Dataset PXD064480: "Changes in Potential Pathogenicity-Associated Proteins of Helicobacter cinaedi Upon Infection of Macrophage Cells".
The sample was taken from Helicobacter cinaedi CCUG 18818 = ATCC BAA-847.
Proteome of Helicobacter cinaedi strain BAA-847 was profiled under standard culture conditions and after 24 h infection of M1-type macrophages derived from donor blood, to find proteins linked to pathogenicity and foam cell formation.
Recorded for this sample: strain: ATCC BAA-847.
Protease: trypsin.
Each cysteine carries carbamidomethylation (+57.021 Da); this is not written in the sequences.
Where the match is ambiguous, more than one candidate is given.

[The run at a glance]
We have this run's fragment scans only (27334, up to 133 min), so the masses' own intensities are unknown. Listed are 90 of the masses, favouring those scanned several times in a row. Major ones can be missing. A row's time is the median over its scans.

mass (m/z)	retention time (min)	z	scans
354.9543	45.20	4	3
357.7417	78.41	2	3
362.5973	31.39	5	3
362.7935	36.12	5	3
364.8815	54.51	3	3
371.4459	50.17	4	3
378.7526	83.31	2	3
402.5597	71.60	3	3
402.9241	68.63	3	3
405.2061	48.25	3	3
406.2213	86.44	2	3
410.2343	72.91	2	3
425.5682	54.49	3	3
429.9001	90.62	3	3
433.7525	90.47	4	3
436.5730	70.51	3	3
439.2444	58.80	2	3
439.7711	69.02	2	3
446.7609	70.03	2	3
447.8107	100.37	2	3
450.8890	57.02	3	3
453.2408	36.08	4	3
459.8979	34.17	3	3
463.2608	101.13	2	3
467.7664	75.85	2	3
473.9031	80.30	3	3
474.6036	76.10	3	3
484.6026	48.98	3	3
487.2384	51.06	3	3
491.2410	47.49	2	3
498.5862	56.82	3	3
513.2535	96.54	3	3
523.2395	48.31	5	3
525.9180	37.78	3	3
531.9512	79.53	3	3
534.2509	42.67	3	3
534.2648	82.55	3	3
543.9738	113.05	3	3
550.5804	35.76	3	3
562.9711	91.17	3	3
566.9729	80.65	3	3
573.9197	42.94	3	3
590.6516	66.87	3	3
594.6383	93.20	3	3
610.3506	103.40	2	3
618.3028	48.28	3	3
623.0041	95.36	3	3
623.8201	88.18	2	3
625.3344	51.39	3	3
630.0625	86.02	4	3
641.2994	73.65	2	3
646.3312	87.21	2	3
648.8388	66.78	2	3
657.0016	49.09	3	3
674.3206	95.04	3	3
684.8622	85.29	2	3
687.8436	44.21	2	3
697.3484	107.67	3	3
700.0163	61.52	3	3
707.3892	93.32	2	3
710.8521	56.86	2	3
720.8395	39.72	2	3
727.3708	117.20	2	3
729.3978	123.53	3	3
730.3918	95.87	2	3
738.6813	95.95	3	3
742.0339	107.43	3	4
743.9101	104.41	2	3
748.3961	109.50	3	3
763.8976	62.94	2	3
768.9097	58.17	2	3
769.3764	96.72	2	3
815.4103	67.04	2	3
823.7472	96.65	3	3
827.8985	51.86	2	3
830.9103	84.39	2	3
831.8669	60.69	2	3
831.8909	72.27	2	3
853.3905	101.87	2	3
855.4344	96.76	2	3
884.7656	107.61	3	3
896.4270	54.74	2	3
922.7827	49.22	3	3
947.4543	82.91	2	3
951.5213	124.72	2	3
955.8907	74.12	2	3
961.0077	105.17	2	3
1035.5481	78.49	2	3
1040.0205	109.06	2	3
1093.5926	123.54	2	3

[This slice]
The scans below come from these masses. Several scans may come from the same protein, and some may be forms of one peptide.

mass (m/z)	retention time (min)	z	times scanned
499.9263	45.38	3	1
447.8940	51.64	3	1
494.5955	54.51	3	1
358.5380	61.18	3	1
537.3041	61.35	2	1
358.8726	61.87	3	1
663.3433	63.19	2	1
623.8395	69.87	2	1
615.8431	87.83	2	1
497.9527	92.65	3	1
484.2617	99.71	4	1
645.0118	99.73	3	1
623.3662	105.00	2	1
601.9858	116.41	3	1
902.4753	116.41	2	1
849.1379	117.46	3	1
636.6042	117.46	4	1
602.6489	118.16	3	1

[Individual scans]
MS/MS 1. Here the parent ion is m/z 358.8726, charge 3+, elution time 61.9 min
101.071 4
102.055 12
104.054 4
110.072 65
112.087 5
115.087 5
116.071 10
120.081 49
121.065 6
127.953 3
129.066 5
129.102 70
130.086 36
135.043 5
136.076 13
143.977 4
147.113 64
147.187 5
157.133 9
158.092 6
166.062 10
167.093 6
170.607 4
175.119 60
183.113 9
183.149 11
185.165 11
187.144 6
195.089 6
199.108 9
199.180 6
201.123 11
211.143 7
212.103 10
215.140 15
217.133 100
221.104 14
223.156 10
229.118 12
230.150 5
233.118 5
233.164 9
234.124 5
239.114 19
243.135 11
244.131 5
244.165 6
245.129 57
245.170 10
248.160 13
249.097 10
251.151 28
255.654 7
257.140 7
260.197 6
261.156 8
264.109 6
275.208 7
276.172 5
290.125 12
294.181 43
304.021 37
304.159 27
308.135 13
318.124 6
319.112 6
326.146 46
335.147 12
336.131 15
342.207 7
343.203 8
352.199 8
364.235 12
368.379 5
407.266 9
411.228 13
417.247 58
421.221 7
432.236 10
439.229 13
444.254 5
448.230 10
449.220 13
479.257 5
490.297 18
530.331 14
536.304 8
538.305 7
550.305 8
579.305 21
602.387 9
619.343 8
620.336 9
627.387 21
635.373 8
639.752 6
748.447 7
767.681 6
Suggested sequence: STHIVEIFK selected as M+1
P(correct): 99%
Other possibilities: nothing close
Peak assignments:
* 147.113 = y1
* 294.181 = y2
* 407.266 = y3
* 536.304 = y4
* 635.373 = y5
* 326.146 = b3
* 439.229 = b4
* 538.305 = b5
* 129.102 = y1-H2O
* 130.086 = y1-NH3
* 276.172 = y2-H2O
* 308.135 = b3-H2O
* 421.221 = b4-H2O
* 352.199 = internal THI
* 102.055 = immonium E
* 110.072 = immonium H
* 120.081 = immonium F

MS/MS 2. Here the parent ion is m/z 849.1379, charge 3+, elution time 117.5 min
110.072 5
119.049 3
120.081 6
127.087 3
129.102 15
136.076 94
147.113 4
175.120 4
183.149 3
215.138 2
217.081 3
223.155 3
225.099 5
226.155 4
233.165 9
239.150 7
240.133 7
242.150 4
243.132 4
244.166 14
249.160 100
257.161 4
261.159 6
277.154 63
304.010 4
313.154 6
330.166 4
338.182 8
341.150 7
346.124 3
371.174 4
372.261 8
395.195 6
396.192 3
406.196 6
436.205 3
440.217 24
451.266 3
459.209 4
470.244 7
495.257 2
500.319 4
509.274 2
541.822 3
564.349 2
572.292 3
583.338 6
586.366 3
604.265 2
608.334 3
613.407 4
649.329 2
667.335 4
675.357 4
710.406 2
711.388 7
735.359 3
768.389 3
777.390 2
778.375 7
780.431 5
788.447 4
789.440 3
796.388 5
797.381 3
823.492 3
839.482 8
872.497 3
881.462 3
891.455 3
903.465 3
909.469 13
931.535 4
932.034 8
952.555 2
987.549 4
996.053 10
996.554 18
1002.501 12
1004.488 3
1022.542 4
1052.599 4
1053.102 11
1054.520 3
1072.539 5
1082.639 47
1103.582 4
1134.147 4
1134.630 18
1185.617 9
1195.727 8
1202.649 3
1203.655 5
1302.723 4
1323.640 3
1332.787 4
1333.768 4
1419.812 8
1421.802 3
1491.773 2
Suggested sequence: YLYIESELLSHIPLCVIQKPK selected as M+2
P(correct): 99%
Other possibilities: nothing close
Peak assignments:
* 147.113 = y1
* 244.166 = y2
* 372.261 = y3
* 500.319 = y4
* 613.407 = y5
* 872.497 = y7
* 1082.639 = y9
* 541.822 = y9^2
* 1195.727 = y10
* 1332.787 = y11
* 1419.812 = y12
* 710.406 = y12^2
* 823.492 = y14^2
* 931.535 = y16^2
* 996.053 = y17^2
* 1052.599 = y18^2
* 277.154 = b2
* 440.217 = b3
* 1022.542 = b17^2
* 129.102 = y1-H2O
* 226.155 = y2-H2O
* 242.150 = y4-NH3^2
* 987.549 = y17-NH3^2
* 249.160 = a2
* 215.138 = internal IE-CO
* 217.081 = internal ES
* 225.099 = internal SH
* 243.132 = internal IE
* 257.161 = internal QK
* 330.166 = internal IES
* 338.182 = internal LSH
* 346.124 = internal ESE
* 371.174 = internal PLC
* 406.196 = internal YIE
* 451.266 = internal LLSH
* 459.209 = internal IESE
* 470.244 = internal PLCV
* 711.388 = internal PLCVIQ
* 110.072 = immonium H
* 136.076 = immonium Y
* 932.034 = y16^2 isotope
* 996.554 = y17^2 isotope
* 1053.102 = y18^2 isotope

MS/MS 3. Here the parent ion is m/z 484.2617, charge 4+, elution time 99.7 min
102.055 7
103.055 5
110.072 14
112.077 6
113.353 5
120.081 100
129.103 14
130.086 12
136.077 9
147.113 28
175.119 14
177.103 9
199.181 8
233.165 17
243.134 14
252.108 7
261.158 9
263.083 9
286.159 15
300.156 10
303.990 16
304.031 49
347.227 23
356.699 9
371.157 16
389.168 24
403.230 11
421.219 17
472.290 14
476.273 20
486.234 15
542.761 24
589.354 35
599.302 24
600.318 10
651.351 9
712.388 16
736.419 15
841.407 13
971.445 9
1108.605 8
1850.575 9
Suggested sequence: NHHPLLEENLFIESLK selected as M+1
P(correct): 99%
Other possibilities: nothing close
Peak assignments:
* 147.113 = y1
* 347.227 = y3
* 476.273 = y4
* 589.354 = y5
* 736.419 = y6
* 252.108 = b2
* 389.168 = b3
* 599.302 = b5
* 300.156 = b5^2
* 712.388 = b6
* 356.699 = b6^2
* 421.219 = b7^2
* 542.761 = b9^2
* 129.103 = y1-H2O
* 130.086 = y1-NH3
* 371.157 = b3-H2O
* 233.165 = internal LF-CO
* 243.134 = internal LE
* 261.158 = internal LF
* 102.055 = immonium E
* 110.072 = immonium H
* 120.081 = immonium F

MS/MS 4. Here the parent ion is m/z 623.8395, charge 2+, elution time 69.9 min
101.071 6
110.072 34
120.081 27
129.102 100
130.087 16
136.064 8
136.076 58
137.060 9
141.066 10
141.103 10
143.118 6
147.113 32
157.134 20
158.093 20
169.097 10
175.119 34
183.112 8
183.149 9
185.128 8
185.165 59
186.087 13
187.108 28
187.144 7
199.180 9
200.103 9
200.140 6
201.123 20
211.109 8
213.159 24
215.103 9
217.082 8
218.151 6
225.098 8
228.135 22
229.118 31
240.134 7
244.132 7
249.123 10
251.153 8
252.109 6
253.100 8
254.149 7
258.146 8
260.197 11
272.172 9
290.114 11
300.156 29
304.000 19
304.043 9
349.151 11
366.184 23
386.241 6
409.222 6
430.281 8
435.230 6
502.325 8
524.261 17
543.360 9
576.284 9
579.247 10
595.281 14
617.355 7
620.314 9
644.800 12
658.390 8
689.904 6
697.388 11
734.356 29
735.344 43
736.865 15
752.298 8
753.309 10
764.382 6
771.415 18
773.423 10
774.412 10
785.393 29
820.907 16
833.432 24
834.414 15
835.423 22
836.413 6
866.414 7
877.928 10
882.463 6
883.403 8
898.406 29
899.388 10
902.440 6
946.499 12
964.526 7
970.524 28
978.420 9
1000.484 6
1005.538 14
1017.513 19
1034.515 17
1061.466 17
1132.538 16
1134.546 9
Suggested sequence: LVAQAM(ox)DLEIK
P(correct): 90%
Other possibilities: nothing close
Peak assignments:
* 147.113 = y1
* 260.197 = y2
* 502.325 = y4
* 617.355 = y5
* 764.382 = y6
* 835.423 = y7
* 1034.515 = y9
* 213.159 = b2
* 129.102 = y1-H2O
* 130.087 = y1-NH3
* 970.524 = y9-CH4SO
* 185.165 = a2
* 101.071 = immonium Q

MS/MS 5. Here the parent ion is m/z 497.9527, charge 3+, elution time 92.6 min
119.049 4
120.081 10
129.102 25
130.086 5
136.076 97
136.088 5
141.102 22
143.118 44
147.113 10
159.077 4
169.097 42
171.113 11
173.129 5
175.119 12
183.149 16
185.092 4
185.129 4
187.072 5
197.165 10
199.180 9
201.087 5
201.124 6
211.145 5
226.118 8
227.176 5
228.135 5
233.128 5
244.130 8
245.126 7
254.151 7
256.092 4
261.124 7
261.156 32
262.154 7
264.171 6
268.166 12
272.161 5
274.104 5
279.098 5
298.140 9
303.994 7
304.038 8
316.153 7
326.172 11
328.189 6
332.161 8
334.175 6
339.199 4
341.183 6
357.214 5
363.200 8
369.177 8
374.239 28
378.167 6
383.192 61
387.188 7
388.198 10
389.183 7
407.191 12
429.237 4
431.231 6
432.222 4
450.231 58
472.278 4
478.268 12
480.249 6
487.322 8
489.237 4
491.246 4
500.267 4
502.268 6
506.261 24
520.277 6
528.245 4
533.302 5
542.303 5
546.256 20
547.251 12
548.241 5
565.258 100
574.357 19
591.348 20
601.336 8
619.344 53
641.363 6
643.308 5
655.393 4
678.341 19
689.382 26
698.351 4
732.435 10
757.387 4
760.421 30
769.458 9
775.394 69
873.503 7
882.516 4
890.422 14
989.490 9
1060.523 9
Suggested sequence: KYDVIIADSILNK
P(correct): 99%
Other possibilities: nothing close
Peak assignments:
* 147.113 = y1
* 261.156 = y2
* 374.239 = y3
* 487.322 = y4
* 574.357 = y5
* 689.382 = y6
* 760.421 = y7
* 873.503 = y8
* 407.191 = b3
* 506.261 = b4
* 619.344 = b5
* 732.435 = b6
* 129.102 = y1-H2O
* 130.086 = y1-NH3
* 244.130 = y2-NH3
* 357.214 = y3-NH3
* 389.183 = b3-H2O
* 489.237 = b4-NH3
* 601.336 = b5-H2O
* 264.171 = a2
* 478.268 = a4
* 591.348 = a5
* 256.092 = internal ADS-H2O
* 274.104 = internal ADS
* 298.140 = internal DSI-H2O
* 316.153 = internal DSI
* 328.189 = internal DVI
* 378.167 = internal YDV
* 387.188 = internal IADS
* 429.237 = internal DSIL
* 136.076 = immonium Y

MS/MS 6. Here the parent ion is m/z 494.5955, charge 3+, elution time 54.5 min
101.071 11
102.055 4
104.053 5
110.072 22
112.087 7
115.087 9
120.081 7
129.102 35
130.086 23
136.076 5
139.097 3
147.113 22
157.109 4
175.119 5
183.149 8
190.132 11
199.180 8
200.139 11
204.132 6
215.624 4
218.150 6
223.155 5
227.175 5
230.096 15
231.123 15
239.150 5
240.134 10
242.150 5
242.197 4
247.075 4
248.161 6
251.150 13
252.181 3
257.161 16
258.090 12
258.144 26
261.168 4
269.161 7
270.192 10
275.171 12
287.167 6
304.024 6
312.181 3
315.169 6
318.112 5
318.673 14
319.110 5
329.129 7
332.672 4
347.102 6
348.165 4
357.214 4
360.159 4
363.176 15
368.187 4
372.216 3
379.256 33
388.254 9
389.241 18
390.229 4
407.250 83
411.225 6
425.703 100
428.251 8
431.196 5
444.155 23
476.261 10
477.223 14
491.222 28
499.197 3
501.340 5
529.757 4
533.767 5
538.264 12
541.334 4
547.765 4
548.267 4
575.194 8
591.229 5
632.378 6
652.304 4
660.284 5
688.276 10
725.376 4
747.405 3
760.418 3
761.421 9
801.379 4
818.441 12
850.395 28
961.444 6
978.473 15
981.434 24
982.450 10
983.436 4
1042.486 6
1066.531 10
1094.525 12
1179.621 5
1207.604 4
Suggested sequence: RLHPCADMLLQK
P(correct): 99%
Other possibilities: nothing close
Peak assignments:
* 147.113 = y1
* 275.171 = y2
* 388.254 = y3
* 501.340 = y4
* 632.378 = y5
* 747.405 = y6
* 818.441 = y7
* 978.473 = y8
* 538.264 = y9^2
* 270.192 = b2
* 407.250 = b3
* 204.132 = b3^2
* 332.672 = b5^2
* 368.187 = b6^2
* 850.395 = b7
* 425.703 = b7^2
* 981.434 = b8
* 491.222 = b8^2
* 1094.525 = b9
* 547.765 = b9^2
* 1207.604 = b10
* 129.102 = y1-H2O
* 130.086 = y1-NH3
* 257.161 = y2-H2O
* 258.144 = y2-NH3
* 961.444 = y8-NH3
* 529.757 = y9-NH3^2
* 252.181 = b2-H2O
* 389.241 = b3-H2O
* 390.229 = b3-NH3
* 242.197 = a2
* 379.256 = a3
* 1066.531 = a9
* 199.180 = internal LL-CO
* 223.155 = internal LH-CO
* 227.175 = internal LL
* 230.096 = internal PC-CO
* 242.150 = internal LQ
* 247.075 = internal DM
* 251.150 = internal LH
* 258.090 = internal PC
* 318.112 = internal ADM
* 329.129 = internal PCA
* 347.102 = internal CAD
* 360.159 = internal DML
* 431.196 = internal ADML
* 444.155 = internal PCAD
* 575.194 = internal PCADM
* 688.276 = internal PCADML
* 101.071 = immonium Q
* 104.053 = immonium M
* 110.072 = immonium H
* 112.087 = immonium R-NH3
* 548.267 = b9^2 isotope

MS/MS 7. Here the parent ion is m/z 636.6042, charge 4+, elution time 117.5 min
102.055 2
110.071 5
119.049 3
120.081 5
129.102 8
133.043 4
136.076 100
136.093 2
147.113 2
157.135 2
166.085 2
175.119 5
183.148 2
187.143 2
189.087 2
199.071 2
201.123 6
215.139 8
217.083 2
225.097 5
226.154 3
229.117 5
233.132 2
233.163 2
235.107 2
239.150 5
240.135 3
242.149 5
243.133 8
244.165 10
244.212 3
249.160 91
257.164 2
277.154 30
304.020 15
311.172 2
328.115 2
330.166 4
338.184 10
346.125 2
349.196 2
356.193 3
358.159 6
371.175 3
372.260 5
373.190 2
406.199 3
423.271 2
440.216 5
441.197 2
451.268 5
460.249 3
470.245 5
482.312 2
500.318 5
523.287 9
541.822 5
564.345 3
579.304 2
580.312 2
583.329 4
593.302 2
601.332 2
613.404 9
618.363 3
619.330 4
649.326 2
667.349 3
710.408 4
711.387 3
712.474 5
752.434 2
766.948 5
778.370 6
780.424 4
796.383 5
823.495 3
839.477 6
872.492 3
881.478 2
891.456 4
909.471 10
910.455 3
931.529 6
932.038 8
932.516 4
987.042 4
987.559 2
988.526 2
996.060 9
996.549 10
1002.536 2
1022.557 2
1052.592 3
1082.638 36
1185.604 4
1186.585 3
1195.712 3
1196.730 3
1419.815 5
Suggested sequence: YLYIESELLSHIPLCVIQKPK
P(correct): 99%
Other possibilities: nothing close
Peak assignments:
* 147.113 = y1
* 244.165 = y2
* 372.260 = y3
* 500.318 = y4
* 613.404 = y5
* 712.474 = y6
* 872.492 = y7
* 1082.638 = y9
* 541.822 = y9^2
* 1195.712 = y10
* 1419.815 = y12
* 710.408 = y12^2
* 766.948 = y13^2
* 823.495 = y14^2
* 931.529 = y16^2
* 996.060 = y17^2
* 1052.592 = y18^2
* 277.154 = b2
* 440.216 = b3
* 1022.557 = b17^2
* 129.102 = y1-H2O
* 226.154 = y2-H2O
* 242.149 = y4-NH3^2
* 987.042 = y17-H2O^2
* 249.160 = a2
* 189.087 = internal ES-CO
* 199.071 = internal ES-H2O
* 201.123 = internal LS
* 215.139 = internal IE-CO
* 217.083 = internal ES
* 225.097 = internal SH
* 243.133 = internal IE
* 328.115 = internal ESE-H2O
* 330.166 = internal IES
* 338.184 = internal LSH
* 346.125 = internal ESE
* 371.175 = internal PLC
* 373.190 = internal LCV
* 406.199 = internal YIE
* 451.268 = internal LLSH
* 470.245 = internal PLCV
* 583.329 = internal PLCVI
* 711.387 = internal PLCVIQ
* 102.055 = immonium E
* 110.071 = immonium H
* 133.043 = immonium C(cam)
* 136.076 = immonium Y
* 932.038 = y16^2 isotope

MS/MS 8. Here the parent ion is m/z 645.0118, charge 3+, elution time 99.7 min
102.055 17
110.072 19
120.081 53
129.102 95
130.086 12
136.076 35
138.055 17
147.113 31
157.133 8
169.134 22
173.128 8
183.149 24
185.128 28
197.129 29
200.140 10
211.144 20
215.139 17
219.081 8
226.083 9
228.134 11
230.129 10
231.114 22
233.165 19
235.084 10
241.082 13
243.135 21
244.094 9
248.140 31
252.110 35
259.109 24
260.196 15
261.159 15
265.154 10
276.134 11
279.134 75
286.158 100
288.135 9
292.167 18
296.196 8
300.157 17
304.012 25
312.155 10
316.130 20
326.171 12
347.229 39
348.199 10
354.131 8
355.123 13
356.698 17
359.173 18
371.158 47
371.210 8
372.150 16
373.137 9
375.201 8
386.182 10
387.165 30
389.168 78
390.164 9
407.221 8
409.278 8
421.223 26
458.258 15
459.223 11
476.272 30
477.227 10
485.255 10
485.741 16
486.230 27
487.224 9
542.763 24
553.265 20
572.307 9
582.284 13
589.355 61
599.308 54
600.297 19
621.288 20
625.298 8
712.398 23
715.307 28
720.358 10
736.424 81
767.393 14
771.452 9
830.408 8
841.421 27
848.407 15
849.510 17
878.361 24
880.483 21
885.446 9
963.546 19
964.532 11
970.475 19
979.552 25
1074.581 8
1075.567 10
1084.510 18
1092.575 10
Suggested sequence: NHHPLLEENLFIESLK
P(correct): 99%
Other possibilities: nothing close
Peak assignments:
* 147.113 = y1
* 260.196 = y2
* 347.229 = y3
* 476.272 = y4
* 589.355 = y5
* 736.424 = y6
* 849.510 = y7
* 963.546 = y8
* 252.110 = b2
* 389.168 = b3
* 599.308 = b5
* 300.157 = b5^2
* 356.698 = b6^2
* 421.223 = b7^2
* 970.475 = b8
* 485.741 = b8^2
* 1084.510 = b9
* 542.763 = b9^2
* 129.102 = y1-H2O
* 130.086 = y1-NH3
* 458.258 = y4-H2O
* 230.129 = y4-NH3^2
* 1074.581 = y9-H2O
* 1075.567 = y9-NH3
* 235.084 = b2-NH3
* 371.158 = b3-H2O
* 582.284 = b5-NH3
* 477.227 = b8-NH3^2
* 885.446 = b15-NH3^2
* 183.149 = internal PL-CO
* 200.140 = internal NL-CO
* 211.144 = internal PL
* 215.139 = internal LE-CO
* 226.083 = internal EN-H2O
* 228.134 = internal NL
* 233.165 = internal LF-CO
* 243.135 = internal LE
* 244.094 = internal EN
* 261.159 = internal LF
* 355.123 = internal EEN-H2O
* 373.137 = internal EEN
* 375.201 = internal NLF
* 102.055 = immonium E
* 110.072 = immonium H
* 120.081 = immonium F

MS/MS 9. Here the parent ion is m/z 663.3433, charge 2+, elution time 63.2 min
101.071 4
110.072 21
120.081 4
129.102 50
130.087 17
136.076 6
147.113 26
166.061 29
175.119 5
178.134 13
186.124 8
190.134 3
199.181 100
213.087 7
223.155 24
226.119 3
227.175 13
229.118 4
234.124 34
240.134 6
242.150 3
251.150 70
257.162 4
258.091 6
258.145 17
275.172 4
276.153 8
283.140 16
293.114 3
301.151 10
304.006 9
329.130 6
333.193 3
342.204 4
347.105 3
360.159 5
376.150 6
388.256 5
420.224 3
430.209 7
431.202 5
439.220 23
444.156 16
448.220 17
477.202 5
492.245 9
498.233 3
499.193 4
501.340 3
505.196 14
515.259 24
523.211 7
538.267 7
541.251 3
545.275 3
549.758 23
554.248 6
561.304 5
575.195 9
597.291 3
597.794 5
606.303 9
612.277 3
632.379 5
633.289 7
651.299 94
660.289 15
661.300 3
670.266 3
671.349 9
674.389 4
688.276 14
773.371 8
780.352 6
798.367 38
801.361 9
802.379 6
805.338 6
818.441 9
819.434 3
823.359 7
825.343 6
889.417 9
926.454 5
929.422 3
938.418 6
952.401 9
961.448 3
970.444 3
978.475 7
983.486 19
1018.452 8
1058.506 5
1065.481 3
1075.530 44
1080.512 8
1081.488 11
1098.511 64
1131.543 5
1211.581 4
Compared with scan 6, this peptide measures about 156.09 Da lighter. Shared peaks include that scan's y1, y2, y3, y4, y5, y7, y8 and y9^2. Shifted by that mass: scan 6's b3 to 251.150 (b2 here), b8 to 825.343 (b7 here), b9 to 938.418 (b8 here).
Suggested sequence: LHPCADMLLQK
P(correct): 90%
Other possibilities: nothing close
Peak assignments:
* 147.113 = y1
* 275.172 = y2
* 388.256 = y3
* 501.340 = y4
* 632.379 = y5
* 818.441 = y7
* 978.475 = y8
* 1075.530 = y9
* 538.267 = y9^2
* 251.150 = b2
* 825.343 = b7
* 938.418 = b8
* 129.102 = y1-H2O
* 130.087 = y1-NH3
* 257.162 = y2-H2O
* 258.145 = y2-NH3
* 961.448 = y8-NH3
* 1058.506 = y9-NH3
* 597.794 = y10-H2O^2
* 223.155 = a2
* 329.130 = internal PCA
* 347.105 = internal CAD
* 360.159 = internal DML
* 444.156 = internal PCAD
* 575.195 = internal PCADM
* 688.276 = internal PCADML
* 101.071 = immonium Q
* 110.072 = immonium H
Probably mixed in: ISQASEDKLESMGVPQDR, charge 3, m/z 663.99; its peaks: y1 175.119, y4 515.259, y6 671.349, y8 889.417, y10 1131.543

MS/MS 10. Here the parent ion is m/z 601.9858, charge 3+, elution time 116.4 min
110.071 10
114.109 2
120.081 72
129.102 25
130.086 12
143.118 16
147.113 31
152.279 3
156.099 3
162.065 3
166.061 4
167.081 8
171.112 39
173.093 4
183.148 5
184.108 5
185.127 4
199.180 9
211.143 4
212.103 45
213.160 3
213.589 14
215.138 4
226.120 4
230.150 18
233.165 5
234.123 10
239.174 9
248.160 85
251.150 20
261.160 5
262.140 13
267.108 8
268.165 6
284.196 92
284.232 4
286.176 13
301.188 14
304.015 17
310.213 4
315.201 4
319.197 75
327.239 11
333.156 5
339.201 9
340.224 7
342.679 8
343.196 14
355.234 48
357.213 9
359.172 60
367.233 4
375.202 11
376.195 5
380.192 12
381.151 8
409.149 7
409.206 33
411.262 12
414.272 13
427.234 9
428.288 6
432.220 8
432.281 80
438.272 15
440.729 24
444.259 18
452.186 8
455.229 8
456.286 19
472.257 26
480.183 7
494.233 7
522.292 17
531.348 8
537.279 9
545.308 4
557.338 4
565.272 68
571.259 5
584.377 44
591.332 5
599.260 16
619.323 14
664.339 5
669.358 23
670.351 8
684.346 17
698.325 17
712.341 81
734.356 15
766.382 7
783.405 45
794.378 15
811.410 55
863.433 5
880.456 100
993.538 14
Suggested sequence: IHENAFVLPNFLFDK
P(correct): 99%
Other possibilities: nothing close
Peak assignments:
* 147.113 = y1
* 262.140 = y2
* 409.206 = y3
* 522.292 = y4
* 669.358 = y5
* 783.405 = y6
* 880.456 = y7
* 440.729 = y7^2
* 993.538 = y8
* 251.150 = b2
* 380.192 = b3
* 494.233 = b4
* 565.272 = b5
* 712.341 = b6
* 811.410 = b7
* 129.102 = y1-H2O
* 130.086 = y1-NH3
* 766.382 = y6-NH3
* 863.433 = y7-NH3
* 432.220 = y7-NH3^2
* 794.378 = b7-NH3
* 537.279 = a5
* 684.346 = a6
* 310.213 = internal VLP
* 333.156 = internal NAF
* 359.172 = internal PNF
* 375.202 = internal NFL
* 381.151 = internal HEN
* 452.186 = internal HENA
* 472.257 = internal LPNF
* 619.323 = internal PNFLF
* 110.071 = immonium H
* 120.081 = immonium F

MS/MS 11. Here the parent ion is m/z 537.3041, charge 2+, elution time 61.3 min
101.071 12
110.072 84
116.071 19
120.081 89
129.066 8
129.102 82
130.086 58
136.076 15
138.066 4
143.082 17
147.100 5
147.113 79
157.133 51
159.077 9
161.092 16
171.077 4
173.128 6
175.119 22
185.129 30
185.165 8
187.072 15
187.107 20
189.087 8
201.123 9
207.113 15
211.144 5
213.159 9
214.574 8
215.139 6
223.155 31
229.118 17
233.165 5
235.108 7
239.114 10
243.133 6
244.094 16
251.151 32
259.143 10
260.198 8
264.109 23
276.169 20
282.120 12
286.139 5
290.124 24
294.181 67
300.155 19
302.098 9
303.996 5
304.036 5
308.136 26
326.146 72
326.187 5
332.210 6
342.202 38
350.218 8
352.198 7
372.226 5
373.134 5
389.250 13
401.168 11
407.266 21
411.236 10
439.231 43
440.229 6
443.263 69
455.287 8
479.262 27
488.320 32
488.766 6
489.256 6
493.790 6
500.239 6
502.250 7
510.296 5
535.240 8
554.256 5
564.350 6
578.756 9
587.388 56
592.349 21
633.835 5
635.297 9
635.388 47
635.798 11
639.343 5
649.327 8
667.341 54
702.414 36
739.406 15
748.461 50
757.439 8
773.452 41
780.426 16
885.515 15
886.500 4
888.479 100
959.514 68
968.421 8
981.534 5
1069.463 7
Suggested sequence: STHIVEIFK
P(correct): 99%
Other possibilities: nothing close
Peak assignments:
* 147.113 = y1
* 294.181 = y2
* 407.266 = y3
* 748.461 = y6
* 885.515 = y7
* 443.263 = y7^2
* 493.790 = y8^2
* 189.087 = b2
* 326.146 = b3
* 439.231 = b4
* 667.341 = b6
* 780.426 = b7
* 129.102 = y1-H2O
* 130.086 = y1-NH3
* 276.169 = y2-H2O
* 171.077 = b2-H2O
* 308.136 = b3-H2O
* 649.327 = b6-H2O
* 161.092 = a2
* 411.236 = a4
* 639.343 = a6
* 342.202 = internal IVE
* 350.218 = internal HIV
* 352.198 = internal THI
* 455.287 = internal IVEI
* 479.262 = internal HIVE
* 110.072 = immonium H
* 120.081 = immonium F

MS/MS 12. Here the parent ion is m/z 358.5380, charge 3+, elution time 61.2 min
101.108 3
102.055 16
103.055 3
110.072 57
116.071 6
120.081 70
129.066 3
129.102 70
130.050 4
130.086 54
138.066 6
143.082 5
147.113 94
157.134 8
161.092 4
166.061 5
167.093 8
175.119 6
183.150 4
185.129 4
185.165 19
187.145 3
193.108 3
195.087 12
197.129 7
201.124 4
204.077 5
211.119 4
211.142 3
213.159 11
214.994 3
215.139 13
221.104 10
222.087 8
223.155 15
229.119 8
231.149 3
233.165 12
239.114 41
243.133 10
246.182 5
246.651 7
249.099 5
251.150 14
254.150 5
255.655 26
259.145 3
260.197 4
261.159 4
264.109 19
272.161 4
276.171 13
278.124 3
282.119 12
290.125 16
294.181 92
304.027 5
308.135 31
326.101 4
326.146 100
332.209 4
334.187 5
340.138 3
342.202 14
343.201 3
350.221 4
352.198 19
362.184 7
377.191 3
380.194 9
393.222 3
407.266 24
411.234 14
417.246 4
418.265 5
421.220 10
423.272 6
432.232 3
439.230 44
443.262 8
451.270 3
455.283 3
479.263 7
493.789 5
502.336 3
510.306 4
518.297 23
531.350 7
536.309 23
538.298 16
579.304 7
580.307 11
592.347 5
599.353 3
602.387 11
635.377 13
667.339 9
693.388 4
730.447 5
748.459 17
The same neutral mass as scan 11, in a different charge state and at about the same time. The peaks in common include scan 11's b4, b6, y1, y2, y3, y6, y7^2 and y8^2.
Suggested sequence: STHIVEIFK
P(correct): 99%
Other possibilities: nothing close
Peak assignments:
* 147.113 = y1
* 294.181 = y2
* 407.266 = y3
* 536.309 = y4
* 635.377 = y5
* 748.459 = y6
* 443.262 = y7^2
* 493.789 = y8^2
* 326.146 = b3
* 439.230 = b4
* 538.298 = b5
* 667.339 = b6
* 129.102 = y1-H2O
* 130.086 = y1-NH3
* 276.171 = y2-H2O
* 518.297 = y4-H2O
* 730.447 = y6-H2O
* 308.135 = b3-H2O
* 421.220 = b4-H2O
* 161.092 = a2
* 411.234 = a4
* 510.306 = a5
* 185.165 = internal IV-CO
* 201.124 = internal VE-CO
* 211.119 = internal TH-CO
* 213.159 = internal IV
* 215.139 = internal EI-CO
* 221.104 = internal TH-H2O
* 223.155 = internal HI-CO
* 229.119 = internal VE
* 233.165 = internal IF-CO
* 239.114 = internal TH
* 243.133 = internal EI
* 251.150 = internal HI
* 261.159 = internal IF
* 334.187 = internal THI-H2O
* 342.202 = internal IVE
* 350.221 = internal HIV
* 352.198 = internal THI
* 451.270 = internal THIV
* 479.263 = internal HIVE
* 101.108 = immonium K
* 102.055 = immonium E
* 110.072 = immonium H
* 120.081 = immonium F

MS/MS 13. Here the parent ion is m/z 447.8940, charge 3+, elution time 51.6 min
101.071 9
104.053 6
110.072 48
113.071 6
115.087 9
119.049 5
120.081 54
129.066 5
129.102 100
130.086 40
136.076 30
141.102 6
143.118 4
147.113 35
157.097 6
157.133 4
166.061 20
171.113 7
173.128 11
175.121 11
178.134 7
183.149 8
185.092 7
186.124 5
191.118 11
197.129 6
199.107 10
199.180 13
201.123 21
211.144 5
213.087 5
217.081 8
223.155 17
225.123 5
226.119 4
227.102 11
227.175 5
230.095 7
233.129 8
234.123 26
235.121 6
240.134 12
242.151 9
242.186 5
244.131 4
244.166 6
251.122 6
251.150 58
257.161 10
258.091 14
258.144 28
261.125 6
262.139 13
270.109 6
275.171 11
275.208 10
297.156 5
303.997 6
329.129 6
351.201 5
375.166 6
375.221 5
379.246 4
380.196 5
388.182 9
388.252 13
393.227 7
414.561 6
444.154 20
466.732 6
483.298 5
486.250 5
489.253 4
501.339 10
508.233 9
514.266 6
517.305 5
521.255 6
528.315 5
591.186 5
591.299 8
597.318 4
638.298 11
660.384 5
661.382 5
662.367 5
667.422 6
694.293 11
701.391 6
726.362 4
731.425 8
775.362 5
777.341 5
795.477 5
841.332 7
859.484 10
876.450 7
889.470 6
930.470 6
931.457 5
Relative to scan 9, the neutral mass is about 15.99 Da heavier. Shared peaks include that scan's b2, y1, y2, y3 and y4. Moved by the same mass: scan 9's b7 to 841.332.
Suggested sequence: LHPCADM(ox)LLQK
P(correct): 99%
Other possibilities: nothing close
Peak assignments:
* 147.113 = y1
* 275.171 = y2
* 388.252 = y3
* 501.339 = y4
* 251.150 = b2
* 508.233 = b4
* 694.293 = b6
* 841.332 = b7
* 129.102 = y1-H2O
* 130.086 = y1-NH3
* 257.161 = y2-H2O
* 258.144 = y2-NH3
* 930.470 = y8-CH4SO
* 223.155 = a2
* 329.129 = internal PCA
* 444.154 = internal PCAD
* 591.186 = internal PCADM(ox)
* 101.071 = immonium Q
* 104.053 = immonium M
* 110.072 = immonium H

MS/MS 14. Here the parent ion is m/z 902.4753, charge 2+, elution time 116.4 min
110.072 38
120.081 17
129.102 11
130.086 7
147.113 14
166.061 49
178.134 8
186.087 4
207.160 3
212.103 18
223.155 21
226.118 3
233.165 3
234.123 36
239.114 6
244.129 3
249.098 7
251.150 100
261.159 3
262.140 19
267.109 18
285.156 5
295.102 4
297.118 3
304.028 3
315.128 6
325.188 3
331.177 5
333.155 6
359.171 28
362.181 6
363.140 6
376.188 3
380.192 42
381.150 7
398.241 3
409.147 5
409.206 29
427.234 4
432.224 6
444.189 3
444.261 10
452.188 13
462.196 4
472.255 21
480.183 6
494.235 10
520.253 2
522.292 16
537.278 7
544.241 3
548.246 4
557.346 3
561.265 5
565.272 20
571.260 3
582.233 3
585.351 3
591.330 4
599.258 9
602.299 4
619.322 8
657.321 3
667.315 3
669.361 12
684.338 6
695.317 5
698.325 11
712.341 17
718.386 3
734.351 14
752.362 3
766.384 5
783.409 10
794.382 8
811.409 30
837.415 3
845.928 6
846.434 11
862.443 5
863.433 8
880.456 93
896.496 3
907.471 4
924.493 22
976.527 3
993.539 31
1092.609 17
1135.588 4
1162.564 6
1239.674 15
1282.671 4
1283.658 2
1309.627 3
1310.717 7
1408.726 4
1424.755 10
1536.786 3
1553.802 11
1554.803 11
Same neutral mass as scan 10, in a different charge state and at about the same time. Recurring here: scan 10's y1, y2, y3, y4, y5, y6, y7 and y8.
Suggested sequence: IHENAFVLPNFLFDK
P(correct): 99%
Other possibilities: nothing close
Peak assignments:
* 147.113 = y1
* 262.140 = y2
* 409.206 = y3
* 522.292 = y4
* 669.361 = y5
* 783.409 = y6
* 880.456 = y7
* 993.539 = y8
* 1092.609 = y9
* 1239.674 = y10
* 1310.717 = y11
* 1424.755 = y12
* 1553.802 = y13
* 845.928 = y14^2
* 251.150 = b2
* 380.192 = b3
* 494.235 = b4
* 565.272 = b5
* 712.341 = b6
* 811.409 = b7
* 924.493 = b8
* 1135.588 = b10
* 129.102 = y1-H2O
* 130.086 = y1-NH3
* 244.129 = y2-H2O
* 766.384 = y6-NH3
* 862.443 = y7-H2O
* 863.433 = y7-NH3
* 1536.786 = y13-NH3
* 837.415 = y14-NH3^2
* 362.181 = b3-H2O
* 548.246 = b5-NH3
* 695.317 = b6-NH3
* 794.382 = b7-NH3
* 907.471 = b8-NH3
* 223.155 = a2
* 537.278 = a5
* 896.496 = a8
* 186.087 = internal NA
* 212.103 = internal PN
* 233.165 = internal FL-CO
* 239.114 = internal HE-CO
* 249.098 = internal HE-H2O
* 261.159 = internal FL
* 267.109 = internal HE
* 297.118 = internal ENA-H2O
* 315.128 = internal ENA
* 325.188 = internal LPN
* 333.155 = internal NAF
* 359.171 = internal PNF
* 363.140 = internal HEN-H2O
* 376.188 = internal LFD
* 381.150 = internal HEN
* 432.224 = internal NAFV
* 452.188 = internal HENA
* 462.196 = internal ENAF
* 472.255 = internal LPNF
* 619.322 = internal PNFLF
* 734.351 = internal PNFLFD
* 110.072 = immonium H
* 120.081 = immonium F
* 846.434 = y14^2 isotope
* 1554.803 = y13 isotope

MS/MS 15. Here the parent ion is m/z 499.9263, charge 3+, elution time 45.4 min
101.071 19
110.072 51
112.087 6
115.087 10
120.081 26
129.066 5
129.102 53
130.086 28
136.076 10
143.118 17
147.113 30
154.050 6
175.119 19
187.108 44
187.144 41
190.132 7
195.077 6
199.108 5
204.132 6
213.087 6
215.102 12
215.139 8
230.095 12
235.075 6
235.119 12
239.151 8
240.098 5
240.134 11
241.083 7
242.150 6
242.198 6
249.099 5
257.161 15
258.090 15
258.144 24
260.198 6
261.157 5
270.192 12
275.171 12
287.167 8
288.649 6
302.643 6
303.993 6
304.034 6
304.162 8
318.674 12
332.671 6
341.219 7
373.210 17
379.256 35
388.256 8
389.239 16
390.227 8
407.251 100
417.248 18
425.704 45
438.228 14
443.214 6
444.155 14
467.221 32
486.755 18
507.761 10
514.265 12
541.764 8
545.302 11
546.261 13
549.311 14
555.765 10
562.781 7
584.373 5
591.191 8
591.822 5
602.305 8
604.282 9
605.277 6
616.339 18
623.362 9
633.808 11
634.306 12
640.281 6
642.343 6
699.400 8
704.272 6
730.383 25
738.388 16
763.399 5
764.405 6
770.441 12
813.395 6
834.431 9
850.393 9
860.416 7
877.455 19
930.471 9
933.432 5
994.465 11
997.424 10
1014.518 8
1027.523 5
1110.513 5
Against scan 6, this peptide measures about 15.99 Da heavier. Recurring here: scan 6's b3, b3^2, b5^2, b7, b7^2, y1, y2 and y3. Moved by the same mass, divided by the ion's charge: scan 6's b8 to 997.424, b9 to 1110.513, b9^2 to 555.765, y6 to 763.399, y7 to 834.431.
Suggested sequence: RLHPCADM(ox)LLQK
P(correct): 99%
Other possibilities: nothing close
Peak assignments:
* 147.113 = y1
* 275.171 = y2
* 388.256 = y3
* 763.399 = y6
* 834.431 = y7
* 994.465 = y8
* 546.261 = y9^2
* 270.192 = b2
* 407.251 = b3
* 204.132 = b3^2
* 332.671 = b5^2
* 850.393 = b7
* 425.704 = b7^2
* 997.424 = b8
* 1110.513 = b9
* 555.765 = b9^2
* 129.102 = y1-H2O
* 130.086 = y1-NH3
* 257.161 = y2-H2O
* 258.144 = y2-NH3
* 584.373 = y5-CH4SO
* 699.400 = y6-CH4SO
* 770.441 = y7-CH4SO
* 930.471 = y8-CH4SO
* 1027.523 = y9-CH4SO
* 514.265 = y9-CH4SO^2
* 389.239 = b3-H2O
* 390.227 = b3-NH3
* 933.432 = b8-CH4SO
* 242.198 = a2
* 379.256 = a3
* 444.155 = internal PCAD
* 591.191 = internal PCADM(ox)
* 704.272 = internal PCADM(ox)L
* 101.071 = immonium Q
* 110.072 = immonium H
* 112.087 = immonium R-NH3
Probably mixed in: QEVQHFNAQIER, charge 3, m/z 500.25; its peaks: y1 175.119, y2 304.162, y3 417.248, y4 545.302, y5 616.339, y6 730.383, y7 877.455

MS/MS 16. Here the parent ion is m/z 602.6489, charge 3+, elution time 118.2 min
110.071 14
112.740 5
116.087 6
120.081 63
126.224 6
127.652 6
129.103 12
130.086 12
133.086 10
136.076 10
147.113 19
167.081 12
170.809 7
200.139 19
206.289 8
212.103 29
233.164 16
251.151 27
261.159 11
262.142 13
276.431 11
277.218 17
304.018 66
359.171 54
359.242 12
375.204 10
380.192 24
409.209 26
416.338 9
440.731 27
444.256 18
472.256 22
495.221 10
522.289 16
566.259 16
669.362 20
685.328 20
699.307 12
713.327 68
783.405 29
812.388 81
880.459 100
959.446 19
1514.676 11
Suggested sequence: IHEN(deam)AFVLPNFLFDK selected as M+1
P(correct): 90%
Other possibilities: nothing close
Peak assignments:
* 147.113 = y1
* 262.142 = y2
* 409.209 = y3
* 522.289 = y4
* 669.362 = y5
* 783.405 = y6
* 880.459 = y7
* 440.731 = y7^2
* 251.151 = b2
* 380.192 = b3
* 495.221 = b4
* 566.259 = b5
* 713.327 = b6
* 812.388 = b7
* 129.103 = y1-H2O
* 130.086 = y1-NH3
* 685.328 = a6
* 212.103 = internal PN
* 233.164 = internal FL-CO
* 261.159 = internal FL
* 359.171 = internal PNF
* 375.204 = internal NFL
* 472.256 = internal LPNF
* 110.071 = immonium H
* 120.081 = immonium F

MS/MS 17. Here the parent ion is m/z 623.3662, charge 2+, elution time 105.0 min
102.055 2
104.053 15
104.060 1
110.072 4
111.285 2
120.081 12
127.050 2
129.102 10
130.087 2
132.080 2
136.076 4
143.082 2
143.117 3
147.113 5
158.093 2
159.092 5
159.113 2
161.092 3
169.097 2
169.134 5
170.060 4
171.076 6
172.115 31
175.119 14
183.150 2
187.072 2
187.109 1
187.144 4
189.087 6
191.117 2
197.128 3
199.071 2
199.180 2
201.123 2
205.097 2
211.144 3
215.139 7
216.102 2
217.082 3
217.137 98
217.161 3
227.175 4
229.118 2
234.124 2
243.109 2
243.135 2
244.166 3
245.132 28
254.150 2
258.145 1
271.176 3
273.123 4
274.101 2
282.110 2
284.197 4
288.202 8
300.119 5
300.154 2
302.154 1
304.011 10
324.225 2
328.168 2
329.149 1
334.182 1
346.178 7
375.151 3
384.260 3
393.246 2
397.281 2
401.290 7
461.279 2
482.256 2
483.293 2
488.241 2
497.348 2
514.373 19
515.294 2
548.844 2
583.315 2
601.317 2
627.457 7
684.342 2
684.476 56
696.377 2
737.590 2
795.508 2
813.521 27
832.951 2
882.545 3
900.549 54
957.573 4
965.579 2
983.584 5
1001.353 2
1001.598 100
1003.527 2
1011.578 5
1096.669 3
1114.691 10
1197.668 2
Suggested sequence: MLTSEGILIIR
P(correct): 99%
Other possibilities: nothing close
Peak assignments:
* 175.119 = y1
* 288.202 = y2
* 401.290 = y3
* 514.373 = y4
* 627.457 = y5
* 684.476 = y6
* 813.521 = y7
* 900.549 = y8
* 1001.598 = y9
* 1114.691 = y10
* 245.132 = b2
* 346.178 = b3
* 158.093 = y1-NH3
* 271.176 = y2-NH3
* 384.260 = y3-NH3
* 497.348 = y4-NH3
* 795.508 = y7-H2O
* 882.545 = y8-H2O
* 983.584 = y9-H2O
* 1096.669 = y10-H2O
* 548.844 = y10-H2O^2
* 328.168 = b3-H2O
* 217.137 = a2
* 161.092 = internal TS-CO
* 171.076 = internal TS-H2O
* 187.072 = internal EG
* 187.144 = internal LT-CO
* 189.087 = internal TS
* 197.128 = internal LT-H2O
* 199.071 = internal SE-H2O
* 199.180 = internal IL-CO
* 215.139 = internal LT
* 217.082 = internal SE
* 227.175 = internal IL
* 274.101 = internal SEG
* 284.197 = internal GIL
* 300.154 = internal EGI
* 375.151 = internal TSEG
* 397.281 = internal GILI
* 102.055 = immonium E
* 104.053 = immonium M

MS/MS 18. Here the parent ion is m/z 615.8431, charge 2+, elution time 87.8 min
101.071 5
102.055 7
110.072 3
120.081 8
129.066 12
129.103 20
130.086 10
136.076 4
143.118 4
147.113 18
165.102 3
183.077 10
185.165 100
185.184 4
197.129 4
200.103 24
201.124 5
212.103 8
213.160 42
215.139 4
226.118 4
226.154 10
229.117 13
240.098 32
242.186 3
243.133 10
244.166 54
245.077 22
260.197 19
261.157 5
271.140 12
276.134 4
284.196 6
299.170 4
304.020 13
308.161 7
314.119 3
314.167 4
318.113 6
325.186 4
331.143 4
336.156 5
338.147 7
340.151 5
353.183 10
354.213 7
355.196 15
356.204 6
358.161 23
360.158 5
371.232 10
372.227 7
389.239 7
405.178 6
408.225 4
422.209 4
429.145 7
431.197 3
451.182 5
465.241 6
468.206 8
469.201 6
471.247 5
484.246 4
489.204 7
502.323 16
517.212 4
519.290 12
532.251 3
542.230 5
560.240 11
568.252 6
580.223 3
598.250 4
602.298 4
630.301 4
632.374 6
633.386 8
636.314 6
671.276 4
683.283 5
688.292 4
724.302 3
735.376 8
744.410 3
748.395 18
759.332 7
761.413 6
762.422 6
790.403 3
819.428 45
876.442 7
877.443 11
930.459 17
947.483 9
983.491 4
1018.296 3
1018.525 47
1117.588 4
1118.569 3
Relative to scan 4, the neutral mass is about 15.99 Da lighter. Shared peaks include scan 4's b2, y1, y2 and y4. Shifted by that mass: scan 4's y6 to 748.395, y7 to 819.428, y9 to 1018.525.
Suggested sequence: LVAQAMDLEIK
P(correct): 99%
Other possibilities: nothing close
Peak assignments:
* 147.113 = y1
* 260.197 = y2
* 389.239 = y3
* 502.323 = y4
* 748.395 = y6
* 819.428 = y7
* 947.483 = y8
* 1018.525 = y9
* 1117.588 = y10
* 213.160 = b2
* 284.196 = b3
* 129.103 = y1-H2O
* 130.086 = y1-NH3
* 242.186 = y2-H2O
* 371.232 = y3-H2O
* 930.459 = y8-NH3
* 465.241 = y8-H2O^2
* 185.165 = a2
* 271.140 = internal AQA
* 299.170 = internal VAQ
* 318.113 = internal AMD
* 331.143 = internal QAM
* 340.151 = internal DLE-H2O
* 358.161 = internal DLE
* 360.158 = internal MDL
* 431.197 = internal AMDL
* 471.247 = internal DLEI
* 489.204 = internal MDLE
* 101.071 = immonium Q
* 102.055 = immonium E

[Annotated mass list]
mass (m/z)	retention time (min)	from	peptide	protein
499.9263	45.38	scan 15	RLHPCADM(ox)LLQK	speE
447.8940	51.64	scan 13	LHPCADM(ox)LLQK	speE
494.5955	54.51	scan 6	RLHPCADMLLQK	speE
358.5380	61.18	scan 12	STHIVEIFK	speE
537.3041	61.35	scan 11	STHIVEIFK	speE
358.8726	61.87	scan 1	STHIVEIFK selected as M+1	speE
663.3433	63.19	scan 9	LHPCADMLLQK	speE
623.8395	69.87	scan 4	LVAQAM(ox)DLEIK	speE
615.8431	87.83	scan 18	LVAQAMDLEIK	speE
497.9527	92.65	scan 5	KYDVIIADSILNK	speE
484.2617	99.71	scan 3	NHHPLLEENLFIESLK selected as M+1	speE
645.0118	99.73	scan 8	NHHPLLEENLFIESLK	speE
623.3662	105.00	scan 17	MLTSEGILIIR	speE
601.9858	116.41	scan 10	IHENAFVLPNFLFDK	speE
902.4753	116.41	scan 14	IHENAFVLPNFLFDK	speE
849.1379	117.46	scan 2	YLYIESELLSHIPLCVIQKPK selected as M+2	speE
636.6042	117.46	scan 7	YLYIESELLSHIPLCVIQKPK	speE
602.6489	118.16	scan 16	IHEN(deam)AFVLPNFLFDK selected as M+1	speE

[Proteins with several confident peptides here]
- Scans 1, 2, 3, 4, 5, 6, 7, 8, 9, 10, 11, 12, 13, 14, 15, 16, 17 and 18: 9 peptides of Polyamine aminopropyltransferase (speE, A0AAI8MMQ6). These scans cover residues 26-34, 54-74, 128-151, 160-186, 216-227 and 241-255 of its 262 residues.